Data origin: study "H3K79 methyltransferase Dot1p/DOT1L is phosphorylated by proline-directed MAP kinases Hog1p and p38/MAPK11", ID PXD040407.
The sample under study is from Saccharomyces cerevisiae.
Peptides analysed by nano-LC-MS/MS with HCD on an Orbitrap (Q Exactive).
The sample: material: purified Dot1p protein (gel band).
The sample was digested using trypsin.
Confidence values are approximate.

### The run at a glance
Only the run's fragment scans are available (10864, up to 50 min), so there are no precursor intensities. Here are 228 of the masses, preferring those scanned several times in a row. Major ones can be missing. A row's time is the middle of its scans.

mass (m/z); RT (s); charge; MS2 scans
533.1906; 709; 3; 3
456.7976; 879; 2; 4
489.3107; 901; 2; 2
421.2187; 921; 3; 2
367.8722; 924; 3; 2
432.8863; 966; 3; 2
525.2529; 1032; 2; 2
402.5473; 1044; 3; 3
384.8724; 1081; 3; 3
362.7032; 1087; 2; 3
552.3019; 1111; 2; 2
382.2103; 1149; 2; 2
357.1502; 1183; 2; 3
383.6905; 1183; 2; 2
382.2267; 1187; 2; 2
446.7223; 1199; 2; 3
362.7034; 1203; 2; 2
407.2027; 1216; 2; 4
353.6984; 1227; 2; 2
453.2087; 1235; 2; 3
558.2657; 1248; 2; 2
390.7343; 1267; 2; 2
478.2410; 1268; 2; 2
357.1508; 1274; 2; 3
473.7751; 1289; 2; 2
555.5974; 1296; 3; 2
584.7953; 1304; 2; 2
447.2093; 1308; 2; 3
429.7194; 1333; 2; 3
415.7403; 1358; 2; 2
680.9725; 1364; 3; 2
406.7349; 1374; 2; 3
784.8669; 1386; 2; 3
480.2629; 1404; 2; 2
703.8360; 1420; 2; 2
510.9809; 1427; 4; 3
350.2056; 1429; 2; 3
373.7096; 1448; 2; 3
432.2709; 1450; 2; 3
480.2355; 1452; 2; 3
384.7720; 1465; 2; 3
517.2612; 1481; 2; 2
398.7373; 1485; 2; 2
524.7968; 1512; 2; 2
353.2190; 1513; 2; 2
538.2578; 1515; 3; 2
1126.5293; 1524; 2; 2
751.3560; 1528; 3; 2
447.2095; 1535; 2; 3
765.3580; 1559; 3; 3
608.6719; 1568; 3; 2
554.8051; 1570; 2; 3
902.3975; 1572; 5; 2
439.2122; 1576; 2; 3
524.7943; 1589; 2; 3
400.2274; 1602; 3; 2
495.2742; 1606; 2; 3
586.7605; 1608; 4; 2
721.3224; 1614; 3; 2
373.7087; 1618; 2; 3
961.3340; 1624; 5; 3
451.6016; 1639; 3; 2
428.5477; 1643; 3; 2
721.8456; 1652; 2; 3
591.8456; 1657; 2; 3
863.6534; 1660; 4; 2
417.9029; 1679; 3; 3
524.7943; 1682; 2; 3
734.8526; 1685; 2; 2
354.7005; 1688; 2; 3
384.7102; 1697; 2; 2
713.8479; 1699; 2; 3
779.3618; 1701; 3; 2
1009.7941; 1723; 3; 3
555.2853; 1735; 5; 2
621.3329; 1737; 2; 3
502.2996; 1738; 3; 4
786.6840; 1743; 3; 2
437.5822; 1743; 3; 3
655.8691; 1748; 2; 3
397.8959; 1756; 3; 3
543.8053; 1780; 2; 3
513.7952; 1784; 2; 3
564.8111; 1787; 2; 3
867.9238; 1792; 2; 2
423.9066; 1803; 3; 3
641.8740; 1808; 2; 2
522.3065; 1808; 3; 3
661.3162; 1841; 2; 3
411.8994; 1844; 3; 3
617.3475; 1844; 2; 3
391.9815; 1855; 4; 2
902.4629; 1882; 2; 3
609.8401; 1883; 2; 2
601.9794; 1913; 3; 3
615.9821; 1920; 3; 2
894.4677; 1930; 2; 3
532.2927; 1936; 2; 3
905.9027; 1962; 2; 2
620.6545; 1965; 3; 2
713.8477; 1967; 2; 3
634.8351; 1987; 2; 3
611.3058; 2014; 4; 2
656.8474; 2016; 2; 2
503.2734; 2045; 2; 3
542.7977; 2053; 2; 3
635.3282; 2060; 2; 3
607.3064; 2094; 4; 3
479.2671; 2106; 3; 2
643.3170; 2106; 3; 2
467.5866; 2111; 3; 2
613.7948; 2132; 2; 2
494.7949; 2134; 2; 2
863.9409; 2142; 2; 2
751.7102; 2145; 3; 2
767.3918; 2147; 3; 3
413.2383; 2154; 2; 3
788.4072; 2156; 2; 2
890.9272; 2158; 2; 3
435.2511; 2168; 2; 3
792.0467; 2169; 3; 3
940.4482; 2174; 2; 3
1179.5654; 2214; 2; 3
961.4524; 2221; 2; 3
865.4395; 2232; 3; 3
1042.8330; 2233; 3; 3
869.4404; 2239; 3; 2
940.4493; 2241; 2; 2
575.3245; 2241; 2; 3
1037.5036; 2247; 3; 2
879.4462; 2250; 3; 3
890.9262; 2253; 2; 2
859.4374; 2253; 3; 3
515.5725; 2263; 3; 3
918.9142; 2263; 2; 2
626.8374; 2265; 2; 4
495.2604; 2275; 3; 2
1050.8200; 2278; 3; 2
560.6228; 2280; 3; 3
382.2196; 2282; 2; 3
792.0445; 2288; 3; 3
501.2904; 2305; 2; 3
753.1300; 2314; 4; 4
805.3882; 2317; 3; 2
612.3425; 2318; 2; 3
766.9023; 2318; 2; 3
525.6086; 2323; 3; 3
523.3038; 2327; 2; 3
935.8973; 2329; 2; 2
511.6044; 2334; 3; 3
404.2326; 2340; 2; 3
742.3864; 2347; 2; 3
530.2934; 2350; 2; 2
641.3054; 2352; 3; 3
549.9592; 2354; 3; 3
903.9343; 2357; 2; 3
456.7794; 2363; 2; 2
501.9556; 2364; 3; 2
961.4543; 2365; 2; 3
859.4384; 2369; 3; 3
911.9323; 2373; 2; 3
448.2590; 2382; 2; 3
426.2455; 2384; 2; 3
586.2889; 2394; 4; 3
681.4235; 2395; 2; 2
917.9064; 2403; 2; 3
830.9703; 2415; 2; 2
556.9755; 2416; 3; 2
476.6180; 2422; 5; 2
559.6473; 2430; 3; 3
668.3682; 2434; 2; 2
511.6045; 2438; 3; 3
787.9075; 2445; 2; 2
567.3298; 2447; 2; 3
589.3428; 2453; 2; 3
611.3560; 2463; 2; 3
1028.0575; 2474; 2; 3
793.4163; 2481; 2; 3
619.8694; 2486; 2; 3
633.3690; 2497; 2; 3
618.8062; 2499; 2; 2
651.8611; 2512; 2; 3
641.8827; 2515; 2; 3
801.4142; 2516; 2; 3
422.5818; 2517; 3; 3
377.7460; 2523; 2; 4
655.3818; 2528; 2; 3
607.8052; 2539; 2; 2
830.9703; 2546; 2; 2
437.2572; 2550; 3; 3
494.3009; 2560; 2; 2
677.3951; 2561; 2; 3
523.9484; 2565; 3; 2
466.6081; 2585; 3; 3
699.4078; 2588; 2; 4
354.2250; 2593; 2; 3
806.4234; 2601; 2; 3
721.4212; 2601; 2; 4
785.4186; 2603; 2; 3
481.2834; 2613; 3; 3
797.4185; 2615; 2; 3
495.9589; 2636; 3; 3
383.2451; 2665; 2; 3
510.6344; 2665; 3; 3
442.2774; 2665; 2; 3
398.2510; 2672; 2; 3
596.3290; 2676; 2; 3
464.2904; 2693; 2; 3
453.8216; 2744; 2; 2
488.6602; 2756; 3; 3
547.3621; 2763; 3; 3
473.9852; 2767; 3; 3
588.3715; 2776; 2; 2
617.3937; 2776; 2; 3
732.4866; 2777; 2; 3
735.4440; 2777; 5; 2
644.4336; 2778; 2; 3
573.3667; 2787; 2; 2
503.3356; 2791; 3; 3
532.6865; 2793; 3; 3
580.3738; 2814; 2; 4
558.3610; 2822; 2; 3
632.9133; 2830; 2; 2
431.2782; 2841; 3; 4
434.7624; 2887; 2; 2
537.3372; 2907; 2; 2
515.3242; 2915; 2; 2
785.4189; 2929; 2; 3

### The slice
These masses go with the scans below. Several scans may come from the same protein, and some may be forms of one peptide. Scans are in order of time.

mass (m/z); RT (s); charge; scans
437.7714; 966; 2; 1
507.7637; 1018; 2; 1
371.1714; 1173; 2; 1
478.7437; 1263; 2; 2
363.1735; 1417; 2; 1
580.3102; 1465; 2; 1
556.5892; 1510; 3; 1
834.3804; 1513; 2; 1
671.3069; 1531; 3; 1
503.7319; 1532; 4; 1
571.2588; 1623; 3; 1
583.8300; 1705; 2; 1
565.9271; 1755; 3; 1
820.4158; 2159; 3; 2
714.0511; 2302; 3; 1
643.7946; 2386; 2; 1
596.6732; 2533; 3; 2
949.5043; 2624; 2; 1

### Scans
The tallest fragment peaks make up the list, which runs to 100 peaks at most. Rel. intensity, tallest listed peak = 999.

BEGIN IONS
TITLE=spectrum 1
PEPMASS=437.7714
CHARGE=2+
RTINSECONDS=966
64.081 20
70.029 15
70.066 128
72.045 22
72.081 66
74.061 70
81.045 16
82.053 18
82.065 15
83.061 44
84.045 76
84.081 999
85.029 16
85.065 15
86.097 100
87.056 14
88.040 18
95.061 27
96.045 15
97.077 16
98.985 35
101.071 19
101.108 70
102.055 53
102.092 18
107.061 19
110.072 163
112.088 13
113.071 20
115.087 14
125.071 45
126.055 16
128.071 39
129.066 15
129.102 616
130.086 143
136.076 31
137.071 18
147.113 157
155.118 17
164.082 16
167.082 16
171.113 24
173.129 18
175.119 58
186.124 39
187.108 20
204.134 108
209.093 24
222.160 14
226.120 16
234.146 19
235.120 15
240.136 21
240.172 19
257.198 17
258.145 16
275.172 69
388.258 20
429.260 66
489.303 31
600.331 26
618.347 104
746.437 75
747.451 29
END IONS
What it could be:
- KKETLAGK [99%]
Source protein: Oxysterol-binding protein homolog 3 (OSH3, P38713)
Ion assignments:
74.061 → immonium T
84.045 → immonium E-H2O
84.081 → immonium K-NH3
86.097 → immonium L/I
101.108 → a1+
102.055 → immonium E
129.102 → y1-H2O+
130.086 → y1-NH3+
147.113 → y1+
186.124 → y2-H2O+
187.108 → y2-NH3+
204.134 → y2+
240.172 → b2-NH3+
257.198 → b2+
258.145 → y3-NH3+
275.172 → y3+
388.258 → y4+
429.260 → p-NH3++
489.303 → y5+
600.331 → y6-H2O+
618.347 → y6+
746.437 → y7+

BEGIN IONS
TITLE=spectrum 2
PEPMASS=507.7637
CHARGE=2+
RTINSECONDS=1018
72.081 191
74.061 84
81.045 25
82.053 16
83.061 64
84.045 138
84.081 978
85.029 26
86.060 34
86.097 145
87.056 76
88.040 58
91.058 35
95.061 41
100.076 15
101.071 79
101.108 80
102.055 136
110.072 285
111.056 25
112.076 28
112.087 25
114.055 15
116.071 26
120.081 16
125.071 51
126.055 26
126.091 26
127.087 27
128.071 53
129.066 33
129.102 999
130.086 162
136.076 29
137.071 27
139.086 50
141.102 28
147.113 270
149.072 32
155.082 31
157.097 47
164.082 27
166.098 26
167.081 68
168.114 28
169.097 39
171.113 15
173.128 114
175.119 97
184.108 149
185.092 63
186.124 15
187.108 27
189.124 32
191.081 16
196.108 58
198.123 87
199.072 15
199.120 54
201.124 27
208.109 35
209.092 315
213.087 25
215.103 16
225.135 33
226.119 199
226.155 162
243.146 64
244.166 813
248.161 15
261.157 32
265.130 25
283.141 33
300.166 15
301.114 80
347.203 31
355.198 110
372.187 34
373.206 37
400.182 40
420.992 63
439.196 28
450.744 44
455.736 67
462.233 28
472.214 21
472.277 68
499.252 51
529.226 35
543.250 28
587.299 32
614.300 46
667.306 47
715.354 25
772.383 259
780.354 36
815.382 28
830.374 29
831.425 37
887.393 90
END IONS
What it could be:
- NKGQDVEPK [99%]
Source protein: Oxysterol-binding protein homolog 3 (OSH3, P38713)
Ion assignments:
72.081 → immonium V
84.045 → immonium E-H2O
84.081 → immonium K-NH3
87.056 → a1+
88.040 → immonium D
101.071 → immonium Q
101.108 → immonium K
102.055 → immonium E
129.102 → y1-H2O+
130.086 → y1-NH3+
147.113 → y1+
225.135 → b2-H2O+
226.119 → b2-NH3+
226.155 → y2-H2O+
243.146 → b2+
244.166 → y2+
283.141 → b3-NH3+
300.166 → b3+
301.114 → int GQD
355.198 → y3-H2O+
373.206 → y3+
400.182 → int GQDV
450.744 → y8++
472.277 → y4+
499.252 → p-NH3++
543.250 → b5+
587.299 → y5+
715.354 → y6+
772.383 → y7+

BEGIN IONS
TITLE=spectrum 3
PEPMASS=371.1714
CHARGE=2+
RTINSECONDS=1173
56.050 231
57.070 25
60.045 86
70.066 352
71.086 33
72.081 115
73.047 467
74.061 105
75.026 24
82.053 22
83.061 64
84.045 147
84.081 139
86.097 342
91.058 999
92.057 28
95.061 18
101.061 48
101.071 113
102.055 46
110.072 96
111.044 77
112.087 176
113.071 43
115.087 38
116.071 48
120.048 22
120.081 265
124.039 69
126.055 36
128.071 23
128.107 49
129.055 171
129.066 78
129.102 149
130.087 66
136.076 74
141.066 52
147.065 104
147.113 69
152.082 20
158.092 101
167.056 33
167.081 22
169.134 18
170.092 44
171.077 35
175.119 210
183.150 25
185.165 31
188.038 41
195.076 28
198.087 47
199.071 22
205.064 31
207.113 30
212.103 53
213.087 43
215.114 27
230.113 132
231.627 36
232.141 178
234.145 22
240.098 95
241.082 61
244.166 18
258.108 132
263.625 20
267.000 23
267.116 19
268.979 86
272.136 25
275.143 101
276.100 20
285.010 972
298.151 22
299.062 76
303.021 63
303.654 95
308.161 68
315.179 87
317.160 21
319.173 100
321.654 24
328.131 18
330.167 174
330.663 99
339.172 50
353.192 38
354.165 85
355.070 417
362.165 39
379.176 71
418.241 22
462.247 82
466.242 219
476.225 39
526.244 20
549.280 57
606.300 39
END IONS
What it could be:
- AGM(+15.99)FSGR [90%]
Source protein: Oxysterol-binding protein homolog 3 (OSH3, P38713)
Ion assignments:
60.045 → immonium S
101.071 → a2+
112.087 → immonium R-NH3
120.081 → immonium F
129.066 → b2+
158.092 → y1-NH3+
175.119 → y1+
212.103 → b3-CH4SO+
215.114 → y2-NH3+
232.141 → y2+
276.100 → b3+
319.173 → y3+
339.172 → p-CH4SO++
362.165 → p-H2O++
466.242 → y4+
549.280 → y5-CH4SO+
606.300 → y6-CH4SO+

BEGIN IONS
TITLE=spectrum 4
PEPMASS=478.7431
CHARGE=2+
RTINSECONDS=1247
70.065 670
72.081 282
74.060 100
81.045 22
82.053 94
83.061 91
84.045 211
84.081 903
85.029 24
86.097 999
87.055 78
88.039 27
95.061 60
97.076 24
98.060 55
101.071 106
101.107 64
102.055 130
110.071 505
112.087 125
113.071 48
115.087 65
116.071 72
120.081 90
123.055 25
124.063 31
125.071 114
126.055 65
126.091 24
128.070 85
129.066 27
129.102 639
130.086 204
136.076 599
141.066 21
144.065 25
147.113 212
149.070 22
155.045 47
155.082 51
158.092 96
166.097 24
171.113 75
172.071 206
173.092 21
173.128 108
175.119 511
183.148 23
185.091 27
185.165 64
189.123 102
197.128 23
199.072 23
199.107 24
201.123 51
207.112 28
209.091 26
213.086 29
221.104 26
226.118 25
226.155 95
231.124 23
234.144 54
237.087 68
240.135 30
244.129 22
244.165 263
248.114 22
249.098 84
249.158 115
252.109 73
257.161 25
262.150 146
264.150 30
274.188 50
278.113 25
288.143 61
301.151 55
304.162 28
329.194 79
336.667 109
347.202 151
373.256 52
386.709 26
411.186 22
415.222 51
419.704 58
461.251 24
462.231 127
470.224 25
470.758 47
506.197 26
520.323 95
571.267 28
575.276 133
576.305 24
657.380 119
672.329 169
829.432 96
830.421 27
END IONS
What it could be:
- GNLPPTDSR [50%]
Source protein: Oxysterol-binding protein homolog 3 (OSH3, P38713), if the peptide is right
Ion assignments:
70.065 → immonium P
74.060 → immonium T
86.097 → immonium L/I
87.055 → immonium N
88.039 → immonium D
112.087 → immonium R-NH3
155.045 → b2-NH3+
158.092 → y1-NH3+
172.071 → b2+
175.119 → y1+
257.161 → a3+
262.150 → y2+
288.143 → y5++
336.667 → y6++
411.186 → int PPTD
461.251 → b5-H2O+
462.231 → b5-NH3+
470.224 → p-NH3++
575.276 → y5+
672.329 → y6+

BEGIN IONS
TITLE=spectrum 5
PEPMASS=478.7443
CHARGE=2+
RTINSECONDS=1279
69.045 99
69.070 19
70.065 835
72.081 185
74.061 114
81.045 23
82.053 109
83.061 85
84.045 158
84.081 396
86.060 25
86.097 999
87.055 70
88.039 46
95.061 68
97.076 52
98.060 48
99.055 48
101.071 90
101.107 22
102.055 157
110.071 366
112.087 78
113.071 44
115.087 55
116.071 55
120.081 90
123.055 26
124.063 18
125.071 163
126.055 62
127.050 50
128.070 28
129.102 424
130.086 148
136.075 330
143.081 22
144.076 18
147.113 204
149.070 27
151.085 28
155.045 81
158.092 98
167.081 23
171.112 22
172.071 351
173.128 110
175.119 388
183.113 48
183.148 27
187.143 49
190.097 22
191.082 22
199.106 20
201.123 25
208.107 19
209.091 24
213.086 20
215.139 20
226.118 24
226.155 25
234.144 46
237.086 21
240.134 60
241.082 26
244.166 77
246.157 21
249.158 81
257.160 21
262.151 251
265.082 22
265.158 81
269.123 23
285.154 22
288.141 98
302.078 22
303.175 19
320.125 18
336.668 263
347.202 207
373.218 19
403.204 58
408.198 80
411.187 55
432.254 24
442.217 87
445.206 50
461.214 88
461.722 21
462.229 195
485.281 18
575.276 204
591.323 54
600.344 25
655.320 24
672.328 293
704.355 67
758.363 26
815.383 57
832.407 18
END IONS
What it could be:
- GNLPPTDSR [40%]
Source protein: Oxysterol-binding protein homolog 3 (OSH3, P38713), if the peptide is right
Ion assignments:
70.065 → immonium P
74.061 → immonium T
86.097 → immonium L/I
87.055 → immonium N
88.039 → immonium D
112.087 → immonium R-NH3
144.076 → a2+
155.045 → b2-NH3+
158.092 → y1-NH3+
171.112 → int PT-CO
172.071 → b2+
175.119 → y1+
199.106 → int PT
257.160 → a3+
262.151 → y2+
285.154 → b3+
288.141 → y5++
336.668 → y6++
411.187 → int PPTD
462.229 → b5-NH3+
575.276 → y5+
672.328 → y6+

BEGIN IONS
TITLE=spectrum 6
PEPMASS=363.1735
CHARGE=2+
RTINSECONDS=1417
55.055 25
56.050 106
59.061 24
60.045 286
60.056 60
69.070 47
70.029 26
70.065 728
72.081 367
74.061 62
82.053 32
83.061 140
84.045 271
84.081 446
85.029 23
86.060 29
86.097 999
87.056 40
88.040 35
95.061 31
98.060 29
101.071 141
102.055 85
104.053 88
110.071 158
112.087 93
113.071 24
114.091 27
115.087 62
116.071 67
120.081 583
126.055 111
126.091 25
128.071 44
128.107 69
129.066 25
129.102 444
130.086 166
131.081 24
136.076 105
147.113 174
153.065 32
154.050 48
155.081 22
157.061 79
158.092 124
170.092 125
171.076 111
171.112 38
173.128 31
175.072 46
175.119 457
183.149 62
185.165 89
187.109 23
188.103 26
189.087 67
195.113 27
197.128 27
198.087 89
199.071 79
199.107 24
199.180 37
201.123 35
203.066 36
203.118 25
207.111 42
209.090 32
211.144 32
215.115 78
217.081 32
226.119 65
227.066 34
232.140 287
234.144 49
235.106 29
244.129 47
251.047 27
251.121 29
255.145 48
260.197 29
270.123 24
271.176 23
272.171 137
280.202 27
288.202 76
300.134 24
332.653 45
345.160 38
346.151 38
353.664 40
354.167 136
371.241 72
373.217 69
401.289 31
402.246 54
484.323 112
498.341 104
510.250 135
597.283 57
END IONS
Compared with scan 3, the neutral mass is about 16.00 Da lighter. Shared peaks include scan 3's b2+, y1+ and y2+.
What it could be:
- AGMFSGR [50%]
Source protein: Oxysterol-binding protein homolog 3 (OSH3, P38713), if the peptide is right
Ion assignments:
60.045 → immonium S
101.071 → a2+
104.053 → immonium M
112.087 → immonium R-NH3
120.081 → immonium F
129.066 → b2+
158.092 → y1-NH3+
175.119 → y1+
215.115 → y2-NH3+
232.140 → y2+
354.167 → p-H2O++
597.283 → y5+

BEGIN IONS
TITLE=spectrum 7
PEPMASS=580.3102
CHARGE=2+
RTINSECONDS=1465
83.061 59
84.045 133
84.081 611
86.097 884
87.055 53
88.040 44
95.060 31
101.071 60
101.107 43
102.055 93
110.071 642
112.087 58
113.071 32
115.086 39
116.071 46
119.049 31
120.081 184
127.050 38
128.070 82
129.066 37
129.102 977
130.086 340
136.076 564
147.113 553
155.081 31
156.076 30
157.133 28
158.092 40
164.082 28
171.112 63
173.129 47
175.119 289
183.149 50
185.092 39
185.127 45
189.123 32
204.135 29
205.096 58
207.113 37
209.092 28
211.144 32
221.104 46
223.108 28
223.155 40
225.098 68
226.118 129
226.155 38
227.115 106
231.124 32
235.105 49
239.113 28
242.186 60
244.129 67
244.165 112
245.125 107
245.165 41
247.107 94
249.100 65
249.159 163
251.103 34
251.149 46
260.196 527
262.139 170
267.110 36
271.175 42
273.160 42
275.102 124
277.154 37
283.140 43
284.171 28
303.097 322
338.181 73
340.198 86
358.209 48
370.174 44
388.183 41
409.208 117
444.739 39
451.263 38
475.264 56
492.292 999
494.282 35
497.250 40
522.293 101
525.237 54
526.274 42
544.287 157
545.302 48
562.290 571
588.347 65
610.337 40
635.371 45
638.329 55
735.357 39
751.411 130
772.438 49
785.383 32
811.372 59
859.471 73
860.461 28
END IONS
What it could be:
- GDKSHILFDK [99%]
Source protein: Oxysterol-binding protein homolog 3 (OSH3, P38713)
Ion assignments:
84.081 → immonium K-NH3
86.097 → immonium L/I
88.040 → immonium D
101.107 → immonium K
110.071 → immonium H
120.081 → immonium F
129.102 → y1-H2O+
130.086 → y1-NH3+
147.113 → y1+
244.129 → y2-H2O+
262.139 → y2+
273.160 → a3+
283.140 → b3-H2O+
338.181 → int SHI
370.174 → b4-H2O+
388.183 → b4+
409.208 → y3+
451.263 → int SHIL
494.282 → y8++
497.250 → a5+
522.293 → y4+
525.237 → b5+
635.371 → y5+
638.329 → b6+
751.411 → b7+
772.438 → y6+
859.471 → y7+

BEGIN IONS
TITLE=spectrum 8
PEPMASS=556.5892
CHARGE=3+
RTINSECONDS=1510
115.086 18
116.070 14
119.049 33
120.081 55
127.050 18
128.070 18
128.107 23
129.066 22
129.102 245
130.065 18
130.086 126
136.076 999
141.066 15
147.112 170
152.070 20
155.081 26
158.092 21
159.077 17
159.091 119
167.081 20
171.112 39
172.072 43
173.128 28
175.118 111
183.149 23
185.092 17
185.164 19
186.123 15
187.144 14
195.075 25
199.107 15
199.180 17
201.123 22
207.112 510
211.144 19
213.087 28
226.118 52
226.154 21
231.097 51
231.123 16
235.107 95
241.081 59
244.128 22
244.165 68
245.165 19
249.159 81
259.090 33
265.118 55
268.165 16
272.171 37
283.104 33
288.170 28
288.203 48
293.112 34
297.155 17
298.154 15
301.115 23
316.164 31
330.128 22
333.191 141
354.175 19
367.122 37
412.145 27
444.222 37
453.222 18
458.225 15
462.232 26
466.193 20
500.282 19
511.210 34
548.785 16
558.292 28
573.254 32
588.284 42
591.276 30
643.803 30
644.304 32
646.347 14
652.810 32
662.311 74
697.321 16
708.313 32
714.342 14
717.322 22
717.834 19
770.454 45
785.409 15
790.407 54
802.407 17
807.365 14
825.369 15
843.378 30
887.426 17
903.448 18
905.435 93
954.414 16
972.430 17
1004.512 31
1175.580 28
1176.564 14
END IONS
What it could be:
- AYEEGNVDKAEEWK [99%]
Source protein: Oxysterol-binding protein homolog 3 (OSH3, P38713)
Ion assignments:
129.102 → y1-H2O+
130.086 → y1-NH3+
136.076 → immonium Y
147.112 → y1+
159.091 → immonium W
172.072 → int GN
207.112 → a2+
231.097 → int EE-CO
235.107 → b2+
241.081 → int EE-H2O
244.128 → int DK
259.090 → int EE
265.118 → int YE-CO
283.104 → int EGN-H2O
293.112 → int YE
301.115 → int EGN
316.164 → y2-NH3+
330.128 → int AEE
333.191 → y2+
444.222 → y3-H2O+
453.222 → y7++
458.225 → int KAEE
462.232 → y3+
588.284 → y10++
591.276 → y4+
643.803 → y11-H2O++
644.304 → y5-H2O+
652.810 → y11++
662.311 → y5+
708.313 → y12-H2O++
717.322 → y12++
790.407 → y6+
887.426 → y7-H2O+
905.435 → y7+
1004.512 → y8+
1175.580 → y10+

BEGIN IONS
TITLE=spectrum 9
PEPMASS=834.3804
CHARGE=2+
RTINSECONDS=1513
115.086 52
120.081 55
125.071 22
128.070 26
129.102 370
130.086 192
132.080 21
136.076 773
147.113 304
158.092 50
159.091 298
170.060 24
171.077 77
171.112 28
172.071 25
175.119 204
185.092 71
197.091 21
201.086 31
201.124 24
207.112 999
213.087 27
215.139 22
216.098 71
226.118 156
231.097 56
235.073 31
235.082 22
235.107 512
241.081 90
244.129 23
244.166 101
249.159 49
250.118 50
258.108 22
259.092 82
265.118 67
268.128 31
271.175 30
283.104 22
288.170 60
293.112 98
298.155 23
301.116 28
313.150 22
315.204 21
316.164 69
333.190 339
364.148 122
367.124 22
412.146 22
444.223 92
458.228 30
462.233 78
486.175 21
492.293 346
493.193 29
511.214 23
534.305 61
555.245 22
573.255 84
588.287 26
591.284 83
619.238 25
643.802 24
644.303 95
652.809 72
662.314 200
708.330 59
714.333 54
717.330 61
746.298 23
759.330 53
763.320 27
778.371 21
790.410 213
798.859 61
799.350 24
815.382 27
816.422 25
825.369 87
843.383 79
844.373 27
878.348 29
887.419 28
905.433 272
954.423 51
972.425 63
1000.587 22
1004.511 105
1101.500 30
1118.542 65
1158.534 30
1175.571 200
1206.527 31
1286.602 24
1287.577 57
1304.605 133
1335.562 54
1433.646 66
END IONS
Same neutral mass as scan 8, in a different charge state and at about the same time. The peaks in common include that scan's y5+, y6+, y7+, y8+, y10+, y10++, y11++ and y12++.
What it could be:
- AYEEGNVDKAEEWK [99%]
Source protein: Oxysterol-binding protein homolog 3 (OSH3, P38713)
Ion assignments:
129.102 → y1-H2O+
130.086 → y1-NH3+
136.076 → immonium Y
147.113 → y1+
159.091 → immonium W
172.071 → int GN
201.086 → int AE
207.112 → a2+
231.097 → int EE-CO
235.107 → b2+
241.081 → int EE-H2O
244.129 → int DK
259.092 → int EE
265.118 → int YE-CO
283.104 → int EGN-H2O
293.112 → int YE
301.116 → int EGN
316.164 → y2-NH3+
333.190 → y2+
364.148 → b3+
444.223 → y3-H2O+
462.233 → y3+
493.193 → b4+
588.287 → y10++
591.284 → y4+
643.802 → y11-H2O++
644.303 → y5-H2O+
652.809 → y11++
662.314 → y5+
708.330 → y12-H2O++
717.330 → y12++
746.298 → b7-NH3+
763.320 → b7+
790.410 → y6+
798.859 → y13++
825.369 → p-H2O++
878.348 → b8+
887.419 → y7-H2O+
905.433 → y7+
1004.511 → y8+
1101.500 → y9-NH3+
1118.542 → y9+
1158.534 → y10-NH3+
1175.571 → y10+
1206.527 → b11+
1286.602 → y11-H2O+
1287.577 → y11-NH3+
1304.605 → y11+
1335.562 → b12+
1433.646 → y12+

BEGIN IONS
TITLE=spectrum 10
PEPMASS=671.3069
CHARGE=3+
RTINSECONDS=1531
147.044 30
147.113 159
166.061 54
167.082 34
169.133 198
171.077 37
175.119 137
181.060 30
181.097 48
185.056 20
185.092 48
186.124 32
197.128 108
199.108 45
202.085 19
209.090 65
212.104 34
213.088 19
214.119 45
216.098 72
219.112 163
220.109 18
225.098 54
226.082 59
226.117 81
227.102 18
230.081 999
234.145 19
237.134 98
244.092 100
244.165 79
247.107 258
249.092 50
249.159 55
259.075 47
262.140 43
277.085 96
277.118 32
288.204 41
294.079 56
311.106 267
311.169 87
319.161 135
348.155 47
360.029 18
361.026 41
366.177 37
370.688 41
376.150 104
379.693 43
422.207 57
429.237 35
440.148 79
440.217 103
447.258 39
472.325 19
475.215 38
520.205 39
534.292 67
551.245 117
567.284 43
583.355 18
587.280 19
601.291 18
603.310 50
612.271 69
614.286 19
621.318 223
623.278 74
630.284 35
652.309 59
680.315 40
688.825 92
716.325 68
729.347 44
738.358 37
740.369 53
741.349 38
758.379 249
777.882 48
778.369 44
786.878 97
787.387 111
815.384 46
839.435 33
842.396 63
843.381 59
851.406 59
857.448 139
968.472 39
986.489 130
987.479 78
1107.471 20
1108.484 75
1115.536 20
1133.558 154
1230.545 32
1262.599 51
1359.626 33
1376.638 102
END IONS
What it could be:
- YM(+15.99)EPVNEFEVHSSKGDK [99%]
Source protein: Oxysterol-binding protein homolog 3 (OSH3, P38713)
Ion assignments:
147.113 → y1+
247.107 → b2-CH4SO+
262.140 → y2+
311.106 → b2+
311.169 → int PVN
319.161 → y3+
366.177 → int EVH
370.688 → y7-H2O++
376.150 → b3-CH4SO+
379.693 → y7++
440.148 → b3+
440.217 → int EPVN
447.258 → y4+
520.205 → int NEFE
534.292 → y5+
567.284 → y10++
587.280 → int PVNEF
603.310 → y6-H2O+
621.318 → y6+
680.315 → y12-NH3++
688.825 → y12++
716.325 → int PVNEFE
729.347 → y13-H2O++
738.358 → y13++
740.369 → y7-H2O+
741.349 → y7-NH3+
758.379 → y7+
777.882 → y14-H2O++
778.369 → y14-NH3++
786.878 → y14++
839.435 → y8-H2O+
842.396 → y15-H2O++
851.406 → y15++
857.448 → y8+
968.472 → y9-H2O+
986.489 → y9+
1133.558 → y10+
1262.599 → y11+
1359.626 → y12-NH3+
1376.638 → y12+

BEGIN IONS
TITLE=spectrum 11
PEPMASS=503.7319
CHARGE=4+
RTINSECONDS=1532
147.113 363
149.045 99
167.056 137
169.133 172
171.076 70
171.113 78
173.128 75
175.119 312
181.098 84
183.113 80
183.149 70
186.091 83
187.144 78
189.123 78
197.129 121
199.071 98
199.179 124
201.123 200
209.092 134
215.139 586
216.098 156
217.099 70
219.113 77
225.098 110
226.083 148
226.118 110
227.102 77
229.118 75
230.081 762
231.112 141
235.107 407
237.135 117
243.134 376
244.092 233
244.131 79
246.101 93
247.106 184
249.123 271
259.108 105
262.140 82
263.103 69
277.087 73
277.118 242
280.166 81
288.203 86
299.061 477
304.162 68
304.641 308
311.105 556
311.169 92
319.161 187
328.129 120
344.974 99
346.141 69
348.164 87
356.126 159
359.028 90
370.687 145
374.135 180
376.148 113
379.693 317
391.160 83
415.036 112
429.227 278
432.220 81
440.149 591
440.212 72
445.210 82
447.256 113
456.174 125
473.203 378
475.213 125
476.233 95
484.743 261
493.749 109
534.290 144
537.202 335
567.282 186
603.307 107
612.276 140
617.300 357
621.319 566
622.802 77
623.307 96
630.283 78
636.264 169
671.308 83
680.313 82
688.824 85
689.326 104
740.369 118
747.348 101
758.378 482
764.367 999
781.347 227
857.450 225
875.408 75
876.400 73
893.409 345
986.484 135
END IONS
Same neutral mass as scan 10, in a different charge state and at about the same time. The peaks in common include scan 10's y5+, y6+, y7+, y7++, y8+, y9+, y10++ and y12++.
What it could be:
- YM(+15.99)EPVNEFEVHSSKGDK [99%]
Source protein: Oxysterol-binding protein homolog 3 (OSH3, P38713)
Ion assignments:
147.113 → y1+
244.131 → y2-H2O+
247.106 → b2-CH4SO+
262.140 → y2+
311.105 → b2+
311.169 → int PVN
319.161 → y3+
356.126 → int M(+15.99)EP-H2O
370.687 → y7-H2O++
374.135 → int M(+15.99)EP
376.148 → b3-CH4SO+
379.693 → y7++
391.160 → int NEF
429.227 → y8++
440.149 → b3+
440.212 → int EPVN
447.256 → y4+
473.203 → b4-CH4SO+
484.743 → y9-H2O++
493.749 → y9++
534.290 → y5+
537.202 → b4+
567.282 → y10++
603.307 → y6-H2O+
621.319 → y6+
622.802 → y11-H2O++
623.307 → y11-H2O++ M+1
636.264 → b5+
671.308 → p+++
680.313 → y12-NH3++
688.824 → y12++
689.326 → y12++ M+1
740.369 → y7-H2O+
758.378 → y7+
857.450 → y8+
986.484 → y9+

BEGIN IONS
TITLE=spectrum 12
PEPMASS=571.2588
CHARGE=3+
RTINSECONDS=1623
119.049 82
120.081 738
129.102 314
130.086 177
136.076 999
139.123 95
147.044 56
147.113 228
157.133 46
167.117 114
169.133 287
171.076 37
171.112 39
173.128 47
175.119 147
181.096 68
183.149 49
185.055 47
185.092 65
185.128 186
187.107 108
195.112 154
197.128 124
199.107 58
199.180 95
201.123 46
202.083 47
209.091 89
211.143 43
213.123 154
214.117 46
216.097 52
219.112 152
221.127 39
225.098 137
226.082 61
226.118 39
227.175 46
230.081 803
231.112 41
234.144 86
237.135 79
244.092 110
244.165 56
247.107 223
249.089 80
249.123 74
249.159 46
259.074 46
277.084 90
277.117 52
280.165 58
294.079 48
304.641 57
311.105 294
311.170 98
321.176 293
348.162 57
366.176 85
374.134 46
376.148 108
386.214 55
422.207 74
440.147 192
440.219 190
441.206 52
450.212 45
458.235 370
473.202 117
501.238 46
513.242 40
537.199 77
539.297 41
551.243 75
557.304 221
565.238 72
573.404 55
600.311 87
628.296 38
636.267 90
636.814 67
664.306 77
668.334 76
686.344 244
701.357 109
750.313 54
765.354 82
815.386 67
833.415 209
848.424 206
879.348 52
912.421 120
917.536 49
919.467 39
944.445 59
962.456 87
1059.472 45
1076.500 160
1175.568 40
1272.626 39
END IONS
Relative to scan 11, the neutral mass is about 300.14 Da lighter. Recurring here: that scan's b2+, b3+, b4+, b5+ and y1+. Moved by the same mass: scan 11's y5+ to 234.144 (y2+ here), y6+ to 321.176 (y3+ here), y7+ to 458.235 (y4+ here), y8+ to 557.304 (y5+ here), y9+ to 686.344 (y6+ here).
What it could be:
- YM(+15.99)EPVNEFEVHSSK [99%]
Source protein: Oxysterol-binding protein homolog 3 (OSH3, P38713)
Ion assignments:
120.081 → immonium F
129.102 → y1-H2O+
130.086 → y1-NH3+
136.076 → immonium Y
147.113 → y1+
169.133 → int PV-CO
197.128 → int PV
214.117 → int VN
216.097 → int NE-CO
225.098 → int HS
226.082 → int NE-H2O
234.144 → y2+
237.135 → int VH
244.092 → int NE
247.107 → b2-CH4SO+
249.089 → int M(+15.99)E-CO
249.123 → int EF-CO
259.074 → int M(+15.99)E-H2O
277.084 → int M(+15.99)E
277.117 → int EF
311.105 → b2+
311.170 → int PVN
321.176 → y3+
366.176 → int EVH
376.148 → b3-CH4SO+
440.147 → b3+
441.206 → y4-NH3+
458.235 → y4+
473.202 → b4-CH4SO+
513.242 → int FEVH
537.199 → b4+
539.297 → y5-H2O+
557.304 → y5+
628.296 → y11-NH3++
636.267 → b5+
636.814 → y11++
668.334 → y6-H2O+
686.344 → y6+
750.313 → b6+
833.415 → y7+
879.348 → b7+
944.445 → y8-H2O+
962.456 → y8+
1059.472 → y9-NH3+
1076.500 → y9+
1175.568 → y10+
1272.626 → y11+

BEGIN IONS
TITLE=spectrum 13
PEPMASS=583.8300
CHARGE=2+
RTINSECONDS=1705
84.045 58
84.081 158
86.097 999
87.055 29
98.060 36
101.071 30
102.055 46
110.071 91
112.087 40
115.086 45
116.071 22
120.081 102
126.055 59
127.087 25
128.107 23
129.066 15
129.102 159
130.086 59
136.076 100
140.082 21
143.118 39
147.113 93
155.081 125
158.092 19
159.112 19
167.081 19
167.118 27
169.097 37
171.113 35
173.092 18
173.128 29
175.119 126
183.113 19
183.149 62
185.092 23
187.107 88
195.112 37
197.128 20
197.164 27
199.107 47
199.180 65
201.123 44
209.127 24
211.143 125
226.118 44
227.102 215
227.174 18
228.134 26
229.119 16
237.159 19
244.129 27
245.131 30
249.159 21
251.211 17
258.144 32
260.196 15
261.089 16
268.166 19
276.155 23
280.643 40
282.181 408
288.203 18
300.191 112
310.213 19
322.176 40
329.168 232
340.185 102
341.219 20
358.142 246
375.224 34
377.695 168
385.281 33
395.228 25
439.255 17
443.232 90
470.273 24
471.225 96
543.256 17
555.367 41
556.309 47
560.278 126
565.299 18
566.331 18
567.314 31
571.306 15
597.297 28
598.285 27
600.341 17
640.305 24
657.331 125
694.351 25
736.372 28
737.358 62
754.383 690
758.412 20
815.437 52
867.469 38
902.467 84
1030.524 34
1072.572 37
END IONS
What it could be:
- VSIIPPPSSNR [99%]
Source protein: Oxysterol-binding protein homolog 3 (OSH3, P38713)
Ion assignments:
86.097 → immonium L/I
87.055 → immonium N
112.087 → immonium R-NH3
158.092 → y1-NH3+
159.112 → a2+
167.081 → int PS-H2O
167.118 → int PP-CO
169.097 → b2-H2O+
173.128 → int SI-CO
175.119 → y1+
183.113 → int SI-H2O
183.149 → int IP-CO
185.092 → int PS
187.107 → b2+
195.112 → int PP
199.180 → int II-CO
201.123 → int SI
211.143 → int IP
227.174 → int II
280.643 → y5++
282.181 → b3-H2O+
300.191 → b3+
329.168 → y6++
377.695 → y7++
543.256 → y5-NH3+
560.278 → y5+
640.305 → y6-NH3+
657.331 → y6+
736.372 → y7-H2O+
737.358 → y7-NH3+
754.383 → y7+
867.469 → y8+

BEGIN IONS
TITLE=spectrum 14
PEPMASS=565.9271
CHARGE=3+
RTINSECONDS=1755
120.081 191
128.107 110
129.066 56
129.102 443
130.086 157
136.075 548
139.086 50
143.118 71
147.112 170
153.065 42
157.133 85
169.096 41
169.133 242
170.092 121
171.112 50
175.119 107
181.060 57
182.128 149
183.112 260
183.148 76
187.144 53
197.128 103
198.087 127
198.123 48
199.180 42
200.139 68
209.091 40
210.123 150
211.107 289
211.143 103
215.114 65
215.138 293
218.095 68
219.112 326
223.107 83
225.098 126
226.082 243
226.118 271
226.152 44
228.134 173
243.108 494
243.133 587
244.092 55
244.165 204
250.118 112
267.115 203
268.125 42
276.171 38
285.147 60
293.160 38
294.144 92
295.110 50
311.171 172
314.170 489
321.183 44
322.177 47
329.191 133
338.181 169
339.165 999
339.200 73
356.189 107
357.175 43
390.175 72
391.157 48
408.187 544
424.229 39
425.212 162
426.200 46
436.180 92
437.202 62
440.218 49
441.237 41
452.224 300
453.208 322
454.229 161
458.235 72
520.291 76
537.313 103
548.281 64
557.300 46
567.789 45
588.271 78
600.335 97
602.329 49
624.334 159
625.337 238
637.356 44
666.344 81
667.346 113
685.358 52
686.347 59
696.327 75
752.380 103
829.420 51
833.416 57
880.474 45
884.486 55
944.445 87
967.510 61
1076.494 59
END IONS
Relative to scan 12, this peptide measures about 16.00 Da lighter. Shared peaks include that scan's y1+, y3+, y4+, y5+, y6+, y7+ and y9+. Moved by the same mass: that scan's b2+ to 295.110.
What it could be:
- YMEPVNEFEVHSSK [90%]
Source protein: Oxysterol-binding protein homolog 3 (OSH3, P38713)
Ion assignments:
120.081 → immonium F
129.102 → y1-H2O+
130.086 → y1-NH3+
136.075 → immonium Y
147.112 → y1+
267.115 → a2+
295.110 → b2+
321.183 → y3+
440.218 → y4-H2O+
458.235 → y4+
557.300 → y5+
686.347 → y6+
833.416 → y7+
944.445 → y8-H2O+
1076.494 → y9+

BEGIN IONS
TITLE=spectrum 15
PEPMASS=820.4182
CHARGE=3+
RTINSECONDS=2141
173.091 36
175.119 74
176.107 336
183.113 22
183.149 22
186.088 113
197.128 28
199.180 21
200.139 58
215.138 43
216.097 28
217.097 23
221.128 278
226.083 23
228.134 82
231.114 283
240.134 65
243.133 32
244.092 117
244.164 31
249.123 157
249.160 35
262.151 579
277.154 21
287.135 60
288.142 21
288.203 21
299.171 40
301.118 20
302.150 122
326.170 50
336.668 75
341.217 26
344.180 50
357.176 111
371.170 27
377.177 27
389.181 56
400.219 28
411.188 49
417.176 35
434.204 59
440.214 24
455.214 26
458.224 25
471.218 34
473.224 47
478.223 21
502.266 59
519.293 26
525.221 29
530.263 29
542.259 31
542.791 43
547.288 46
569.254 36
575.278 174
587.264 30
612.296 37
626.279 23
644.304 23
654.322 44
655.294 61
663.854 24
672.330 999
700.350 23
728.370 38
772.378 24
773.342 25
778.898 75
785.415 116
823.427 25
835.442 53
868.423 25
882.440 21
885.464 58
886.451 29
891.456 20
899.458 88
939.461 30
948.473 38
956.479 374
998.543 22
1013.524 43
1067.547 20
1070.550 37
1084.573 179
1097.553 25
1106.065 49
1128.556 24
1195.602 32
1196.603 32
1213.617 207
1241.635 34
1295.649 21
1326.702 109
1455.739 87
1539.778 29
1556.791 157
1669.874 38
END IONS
What it could be:
- FTANLNEITEIEKGNLPPTDSR [99%]
Source protein: Oxysterol-binding protein homolog 3 (OSH3, P38713)
Ion assignments:
173.091 → int TA
175.119 → y1+
186.088 → int AN
197.128 → int IT-H2O
200.139 → int NL-CO
215.138 → int IT
216.097 → int NE-CO
221.128 → a2+
226.083 → int NE-H2O
228.134 → int NL
231.114 → b2-H2O+
243.133 → int EI
244.092 → int NE
249.123 → b2+
262.151 → y2+
287.135 → int TAN
288.142 → y5++
299.171 → int ANL
302.150 → b3-H2O+
326.170 → int EIT-H2O
336.668 → y6++
344.180 → int EIT
357.176 → int LNE
377.177 → y3+
400.219 → int TANL
411.188 → int PPTD
417.176 → b4-NH3+
434.204 → b4+
458.224 → int NEIT
471.218 → int NLNE
473.224 → int EITE
478.223 → y4+
519.293 → a5+
530.263 → b5-NH3+
542.791 → y10++
547.288 → b5+
575.278 → y5+
644.304 → b6-NH3+
654.322 → y6-H2O+
663.854 → y12++
672.330 → y6+
728.370 → y13++
773.342 → b7-NH3+
778.898 → y14++
785.415 → y7+
835.442 → y15++
891.456 → y16-NH3++
899.458 → y8+
948.473 → y17-NH3++
956.479 → y9+
1013.524 → y18++
1067.547 → y10-NH3+
1070.550 → y19++
1084.573 → y10+
1097.553 → y20-NH3++
1106.065 → y20++
1195.602 → y11-H2O+
1196.603 → y11-H2O+ M+1
1213.617 → y11+
1326.702 → y12+
1455.739 → y13+
1556.791 → y14+
1669.874 → y15+

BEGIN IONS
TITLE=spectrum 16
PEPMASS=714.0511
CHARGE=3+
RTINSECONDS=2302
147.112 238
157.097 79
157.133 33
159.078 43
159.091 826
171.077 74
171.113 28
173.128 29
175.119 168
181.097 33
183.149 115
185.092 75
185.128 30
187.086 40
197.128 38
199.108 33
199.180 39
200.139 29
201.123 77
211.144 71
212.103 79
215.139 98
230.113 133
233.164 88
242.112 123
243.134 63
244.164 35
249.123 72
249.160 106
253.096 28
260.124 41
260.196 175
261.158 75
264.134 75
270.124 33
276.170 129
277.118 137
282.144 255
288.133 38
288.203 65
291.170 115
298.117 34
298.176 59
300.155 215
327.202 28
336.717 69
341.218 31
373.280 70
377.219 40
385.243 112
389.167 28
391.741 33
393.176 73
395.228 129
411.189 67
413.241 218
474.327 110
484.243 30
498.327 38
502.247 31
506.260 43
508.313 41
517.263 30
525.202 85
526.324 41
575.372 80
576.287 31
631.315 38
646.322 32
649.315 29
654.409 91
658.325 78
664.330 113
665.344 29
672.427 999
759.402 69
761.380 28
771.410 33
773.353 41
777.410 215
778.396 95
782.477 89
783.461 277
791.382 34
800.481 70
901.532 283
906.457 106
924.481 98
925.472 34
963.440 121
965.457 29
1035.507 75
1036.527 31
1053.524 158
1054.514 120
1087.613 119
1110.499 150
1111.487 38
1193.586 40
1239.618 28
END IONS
What it could be:
- FKTTGELFEWTQPTTILK [99%]
Source protein: Oxysterol-binding protein homolog 3 (OSH3, P38713)
Ion assignments:
147.112 → y1+
159.078 → int TG
159.091 → immonium W
171.113 → int PT-CO
181.097 → int PT-H2O
197.128 → int TI-H2O
199.108 → int PT
212.103 → int TQ-H2O
215.139 → int TI
230.113 → int TQ
233.164 → int LF-CO
242.112 → int TTG-H2O
243.134 → int EL
249.123 → int FE-CO
260.124 → int TTG
260.196 → y2+
261.158 → int LF
270.124 → int WT-H2O
276.170 → b2+
277.118 → int FE
282.144 → int GEL-H2O
288.133 → int WT
300.155 → int GEL
336.717 → y6++
373.280 → y3+
377.219 → b3+
389.167 → int TTGE
391.741 → y7-H2O++
413.241 → int PTTI
474.327 → y4+
526.324 → int PTTIL
575.372 → y5+
646.322 → b6-H2O+
664.330 → b6+
672.427 → y6+
759.402 → b7-H2O+
777.410 → b7+
782.477 → y7-H2O+
783.461 → y7-NH3+
800.481 → y7+
901.532 → y8+
924.481 → b8+
1035.507 → b9-H2O+
1053.524 → b9+
1087.613 → y9+

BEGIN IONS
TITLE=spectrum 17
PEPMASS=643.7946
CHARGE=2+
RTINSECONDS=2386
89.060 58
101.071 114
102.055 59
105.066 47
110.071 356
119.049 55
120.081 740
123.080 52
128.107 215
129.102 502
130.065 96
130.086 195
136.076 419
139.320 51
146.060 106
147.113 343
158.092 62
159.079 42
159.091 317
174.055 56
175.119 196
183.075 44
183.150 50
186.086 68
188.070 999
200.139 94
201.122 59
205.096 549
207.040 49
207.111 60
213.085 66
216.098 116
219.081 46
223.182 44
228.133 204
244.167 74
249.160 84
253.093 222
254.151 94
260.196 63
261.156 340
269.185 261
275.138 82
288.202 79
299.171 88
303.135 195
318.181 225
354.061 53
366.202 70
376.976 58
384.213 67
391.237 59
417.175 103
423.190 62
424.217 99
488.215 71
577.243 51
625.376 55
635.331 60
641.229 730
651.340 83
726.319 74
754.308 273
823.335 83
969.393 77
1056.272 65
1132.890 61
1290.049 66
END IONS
What it could be:
- HDWSDISQLW [98%]
Source protein: Oxysterol-binding protein homolog 3 (OSH3, P38713)
Ion assignments:
101.071 → immonium Q
110.071 → immonium H
159.091 → immonium W
205.096 → y1+
253.093 → b2+
318.181 → y2+
641.229 → b5+
726.319 → a6+
754.308 → b6+
823.335 → b7-H2O+
969.393 → b8+

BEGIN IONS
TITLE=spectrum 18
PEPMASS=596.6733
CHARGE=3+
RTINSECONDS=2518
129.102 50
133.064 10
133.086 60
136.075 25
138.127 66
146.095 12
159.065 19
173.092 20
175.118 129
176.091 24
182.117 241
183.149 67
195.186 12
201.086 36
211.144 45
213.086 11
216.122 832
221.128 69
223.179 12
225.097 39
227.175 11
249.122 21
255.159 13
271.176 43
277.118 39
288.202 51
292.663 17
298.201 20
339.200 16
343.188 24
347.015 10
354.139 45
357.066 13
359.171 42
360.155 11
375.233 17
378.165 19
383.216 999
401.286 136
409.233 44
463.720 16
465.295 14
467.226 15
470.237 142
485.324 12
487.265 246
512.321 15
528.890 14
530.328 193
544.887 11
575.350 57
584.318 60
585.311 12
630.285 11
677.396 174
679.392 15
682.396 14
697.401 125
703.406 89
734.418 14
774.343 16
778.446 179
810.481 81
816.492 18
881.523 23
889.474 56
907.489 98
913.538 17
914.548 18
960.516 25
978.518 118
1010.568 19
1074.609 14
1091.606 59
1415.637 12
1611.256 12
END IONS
What it could be:
- KPFNPLLAETFELIR [99%]
Source protein: Oxysterol-binding protein homolog 3 (OSH3, P38713)
Ion assignments:
175.118 → y1+
271.176 → y2-NH3+
288.202 → y2+
292.663 → b5++
339.200 → y5++
359.171 → int PFN
360.155 → int ETF-H2O
378.165 → int ETF
401.286 → y3+
470.237 → b4-NH3+
487.265 → b4+
512.321 → y4-H2O+
530.328 → y4+
584.318 → b5+
677.396 → y5+
679.392 → b6-H2O+
697.401 → b6+
778.446 → y6+
810.481 → b7+
881.523 → b8+
889.474 → y7-H2O+
907.489 → y7+
960.516 → y8-H2O+
978.518 → y8+
1010.568 → b9+
1091.606 → y9+
Likely co-fragmented peptide: SHEIYSGTPIQSISLR (3+, m/z 596.65): b2+ 225.097, b3+ 354.139, y3+ 375.233, b4+ 467.226, y5+ 575.350, b5+ 630.285, y6+ 703.406, b7+ 774.343, y7+ 816.492, y8+ 913.538

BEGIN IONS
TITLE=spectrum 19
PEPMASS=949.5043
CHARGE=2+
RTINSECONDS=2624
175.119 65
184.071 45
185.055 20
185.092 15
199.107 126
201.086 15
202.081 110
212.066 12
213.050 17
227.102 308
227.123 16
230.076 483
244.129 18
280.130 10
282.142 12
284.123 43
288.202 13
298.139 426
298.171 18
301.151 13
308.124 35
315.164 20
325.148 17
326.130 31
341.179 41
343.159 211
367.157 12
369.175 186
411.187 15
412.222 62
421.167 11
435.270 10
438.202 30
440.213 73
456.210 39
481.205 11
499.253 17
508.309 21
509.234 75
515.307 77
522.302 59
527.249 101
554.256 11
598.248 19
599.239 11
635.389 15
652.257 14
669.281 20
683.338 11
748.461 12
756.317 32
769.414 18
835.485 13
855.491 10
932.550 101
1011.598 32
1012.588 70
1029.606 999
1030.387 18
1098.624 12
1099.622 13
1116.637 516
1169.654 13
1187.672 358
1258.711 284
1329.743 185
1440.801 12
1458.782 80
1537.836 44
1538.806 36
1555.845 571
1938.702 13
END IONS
What it could be:
- NDIPEAAASPPSLLSFLR [99%]
Source protein: Oxysterol-binding protein homolog 3 (OSH3, P38713)
Ion assignments:
175.119 → y1+
185.092 → int SP
199.107 → int PE-CO
201.086 → int EA
202.081 → a2+
212.066 → b2-H2O+
213.050 → b2-NH3+
227.102 → int PE
230.076 → b2+
280.130 → int PEA-H2O
282.142 → int SPP
288.202 → y2+
298.139 → int PEA
301.151 → int AAAS
315.164 → a3+
325.148 → b3-H2O+
326.130 → b3-NH3+
343.159 → b3+
369.175 → int PEAA
435.270 → y3+
440.213 → b4+
508.309 → int PPSLL
515.307 → y9++
522.302 → y4+
635.389 → y5+
769.414 → y15-H2O++
932.550 → y8+
1011.598 → y9-H2O+
1012.588 → y9-NH3+
1029.606 → y9+
1098.624 → y10-H2O+
1099.622 → y10-H2O+ M+1
1116.637 → y10+
1169.654 → y11-H2O+
1187.672 → y11+
1258.711 → y12+
1329.743 → y13+
1458.782 → y14+
1537.836 → y15-H2O+
1538.806 → y15-NH3+
1555.845 → y15+

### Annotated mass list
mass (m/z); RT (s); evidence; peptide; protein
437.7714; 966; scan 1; KKETLAGK; OSH3
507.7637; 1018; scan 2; NKGQDVEPK; OSH3
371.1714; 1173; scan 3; AGM(+15.99)FSGR; OSH3
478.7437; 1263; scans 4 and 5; GNLPPTDSR (only a guess); OSH3, if the peptide is right
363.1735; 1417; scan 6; AGMFSGR (uncertain); OSH3, if the peptide is right
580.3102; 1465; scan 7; GDKSHILFDK; OSH3
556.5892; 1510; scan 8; AYEEGNVDKAEEWK; OSH3
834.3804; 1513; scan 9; AYEEGNVDKAEEWK; OSH3
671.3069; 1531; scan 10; YM(+15.99)EPVNEFEVHSSKGDK; OSH3
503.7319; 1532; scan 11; YM(+15.99)EPVNEFEVHSSKGDK; OSH3
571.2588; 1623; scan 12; YM(+15.99)EPVNEFEVHSSK; OSH3
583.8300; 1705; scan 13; VSIIPPPSSNR; OSH3
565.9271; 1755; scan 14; YMEPVNEFEVHSSK; OSH3
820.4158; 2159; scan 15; FTANLNEITEIEKGNLPPTDSR; OSH3
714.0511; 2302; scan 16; FKTTGELFEWTQPTTILK; OSH3
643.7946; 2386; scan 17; HDWSDISQLW; OSH3
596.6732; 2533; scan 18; KPFNPLLAETFELIR; OSH3
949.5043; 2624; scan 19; NDIPEAAASPPSLLSFLR; OSH3

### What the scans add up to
- Scans 1, 2, 3, 7, 8, 9, 10, 11, 12, 13, 14, 15, 16, 17, 18 and 19: 13 peptides of Oxysterol-binding protein homolog 3 (OSH3, P38713). These scans cover residues 631-648, 717-731, 788-805, 813-843, 849-867, 900-921, 928-941, 953-961 and 987-996 of its 996 residues. Scans 4, 5 and 6 may belong here too.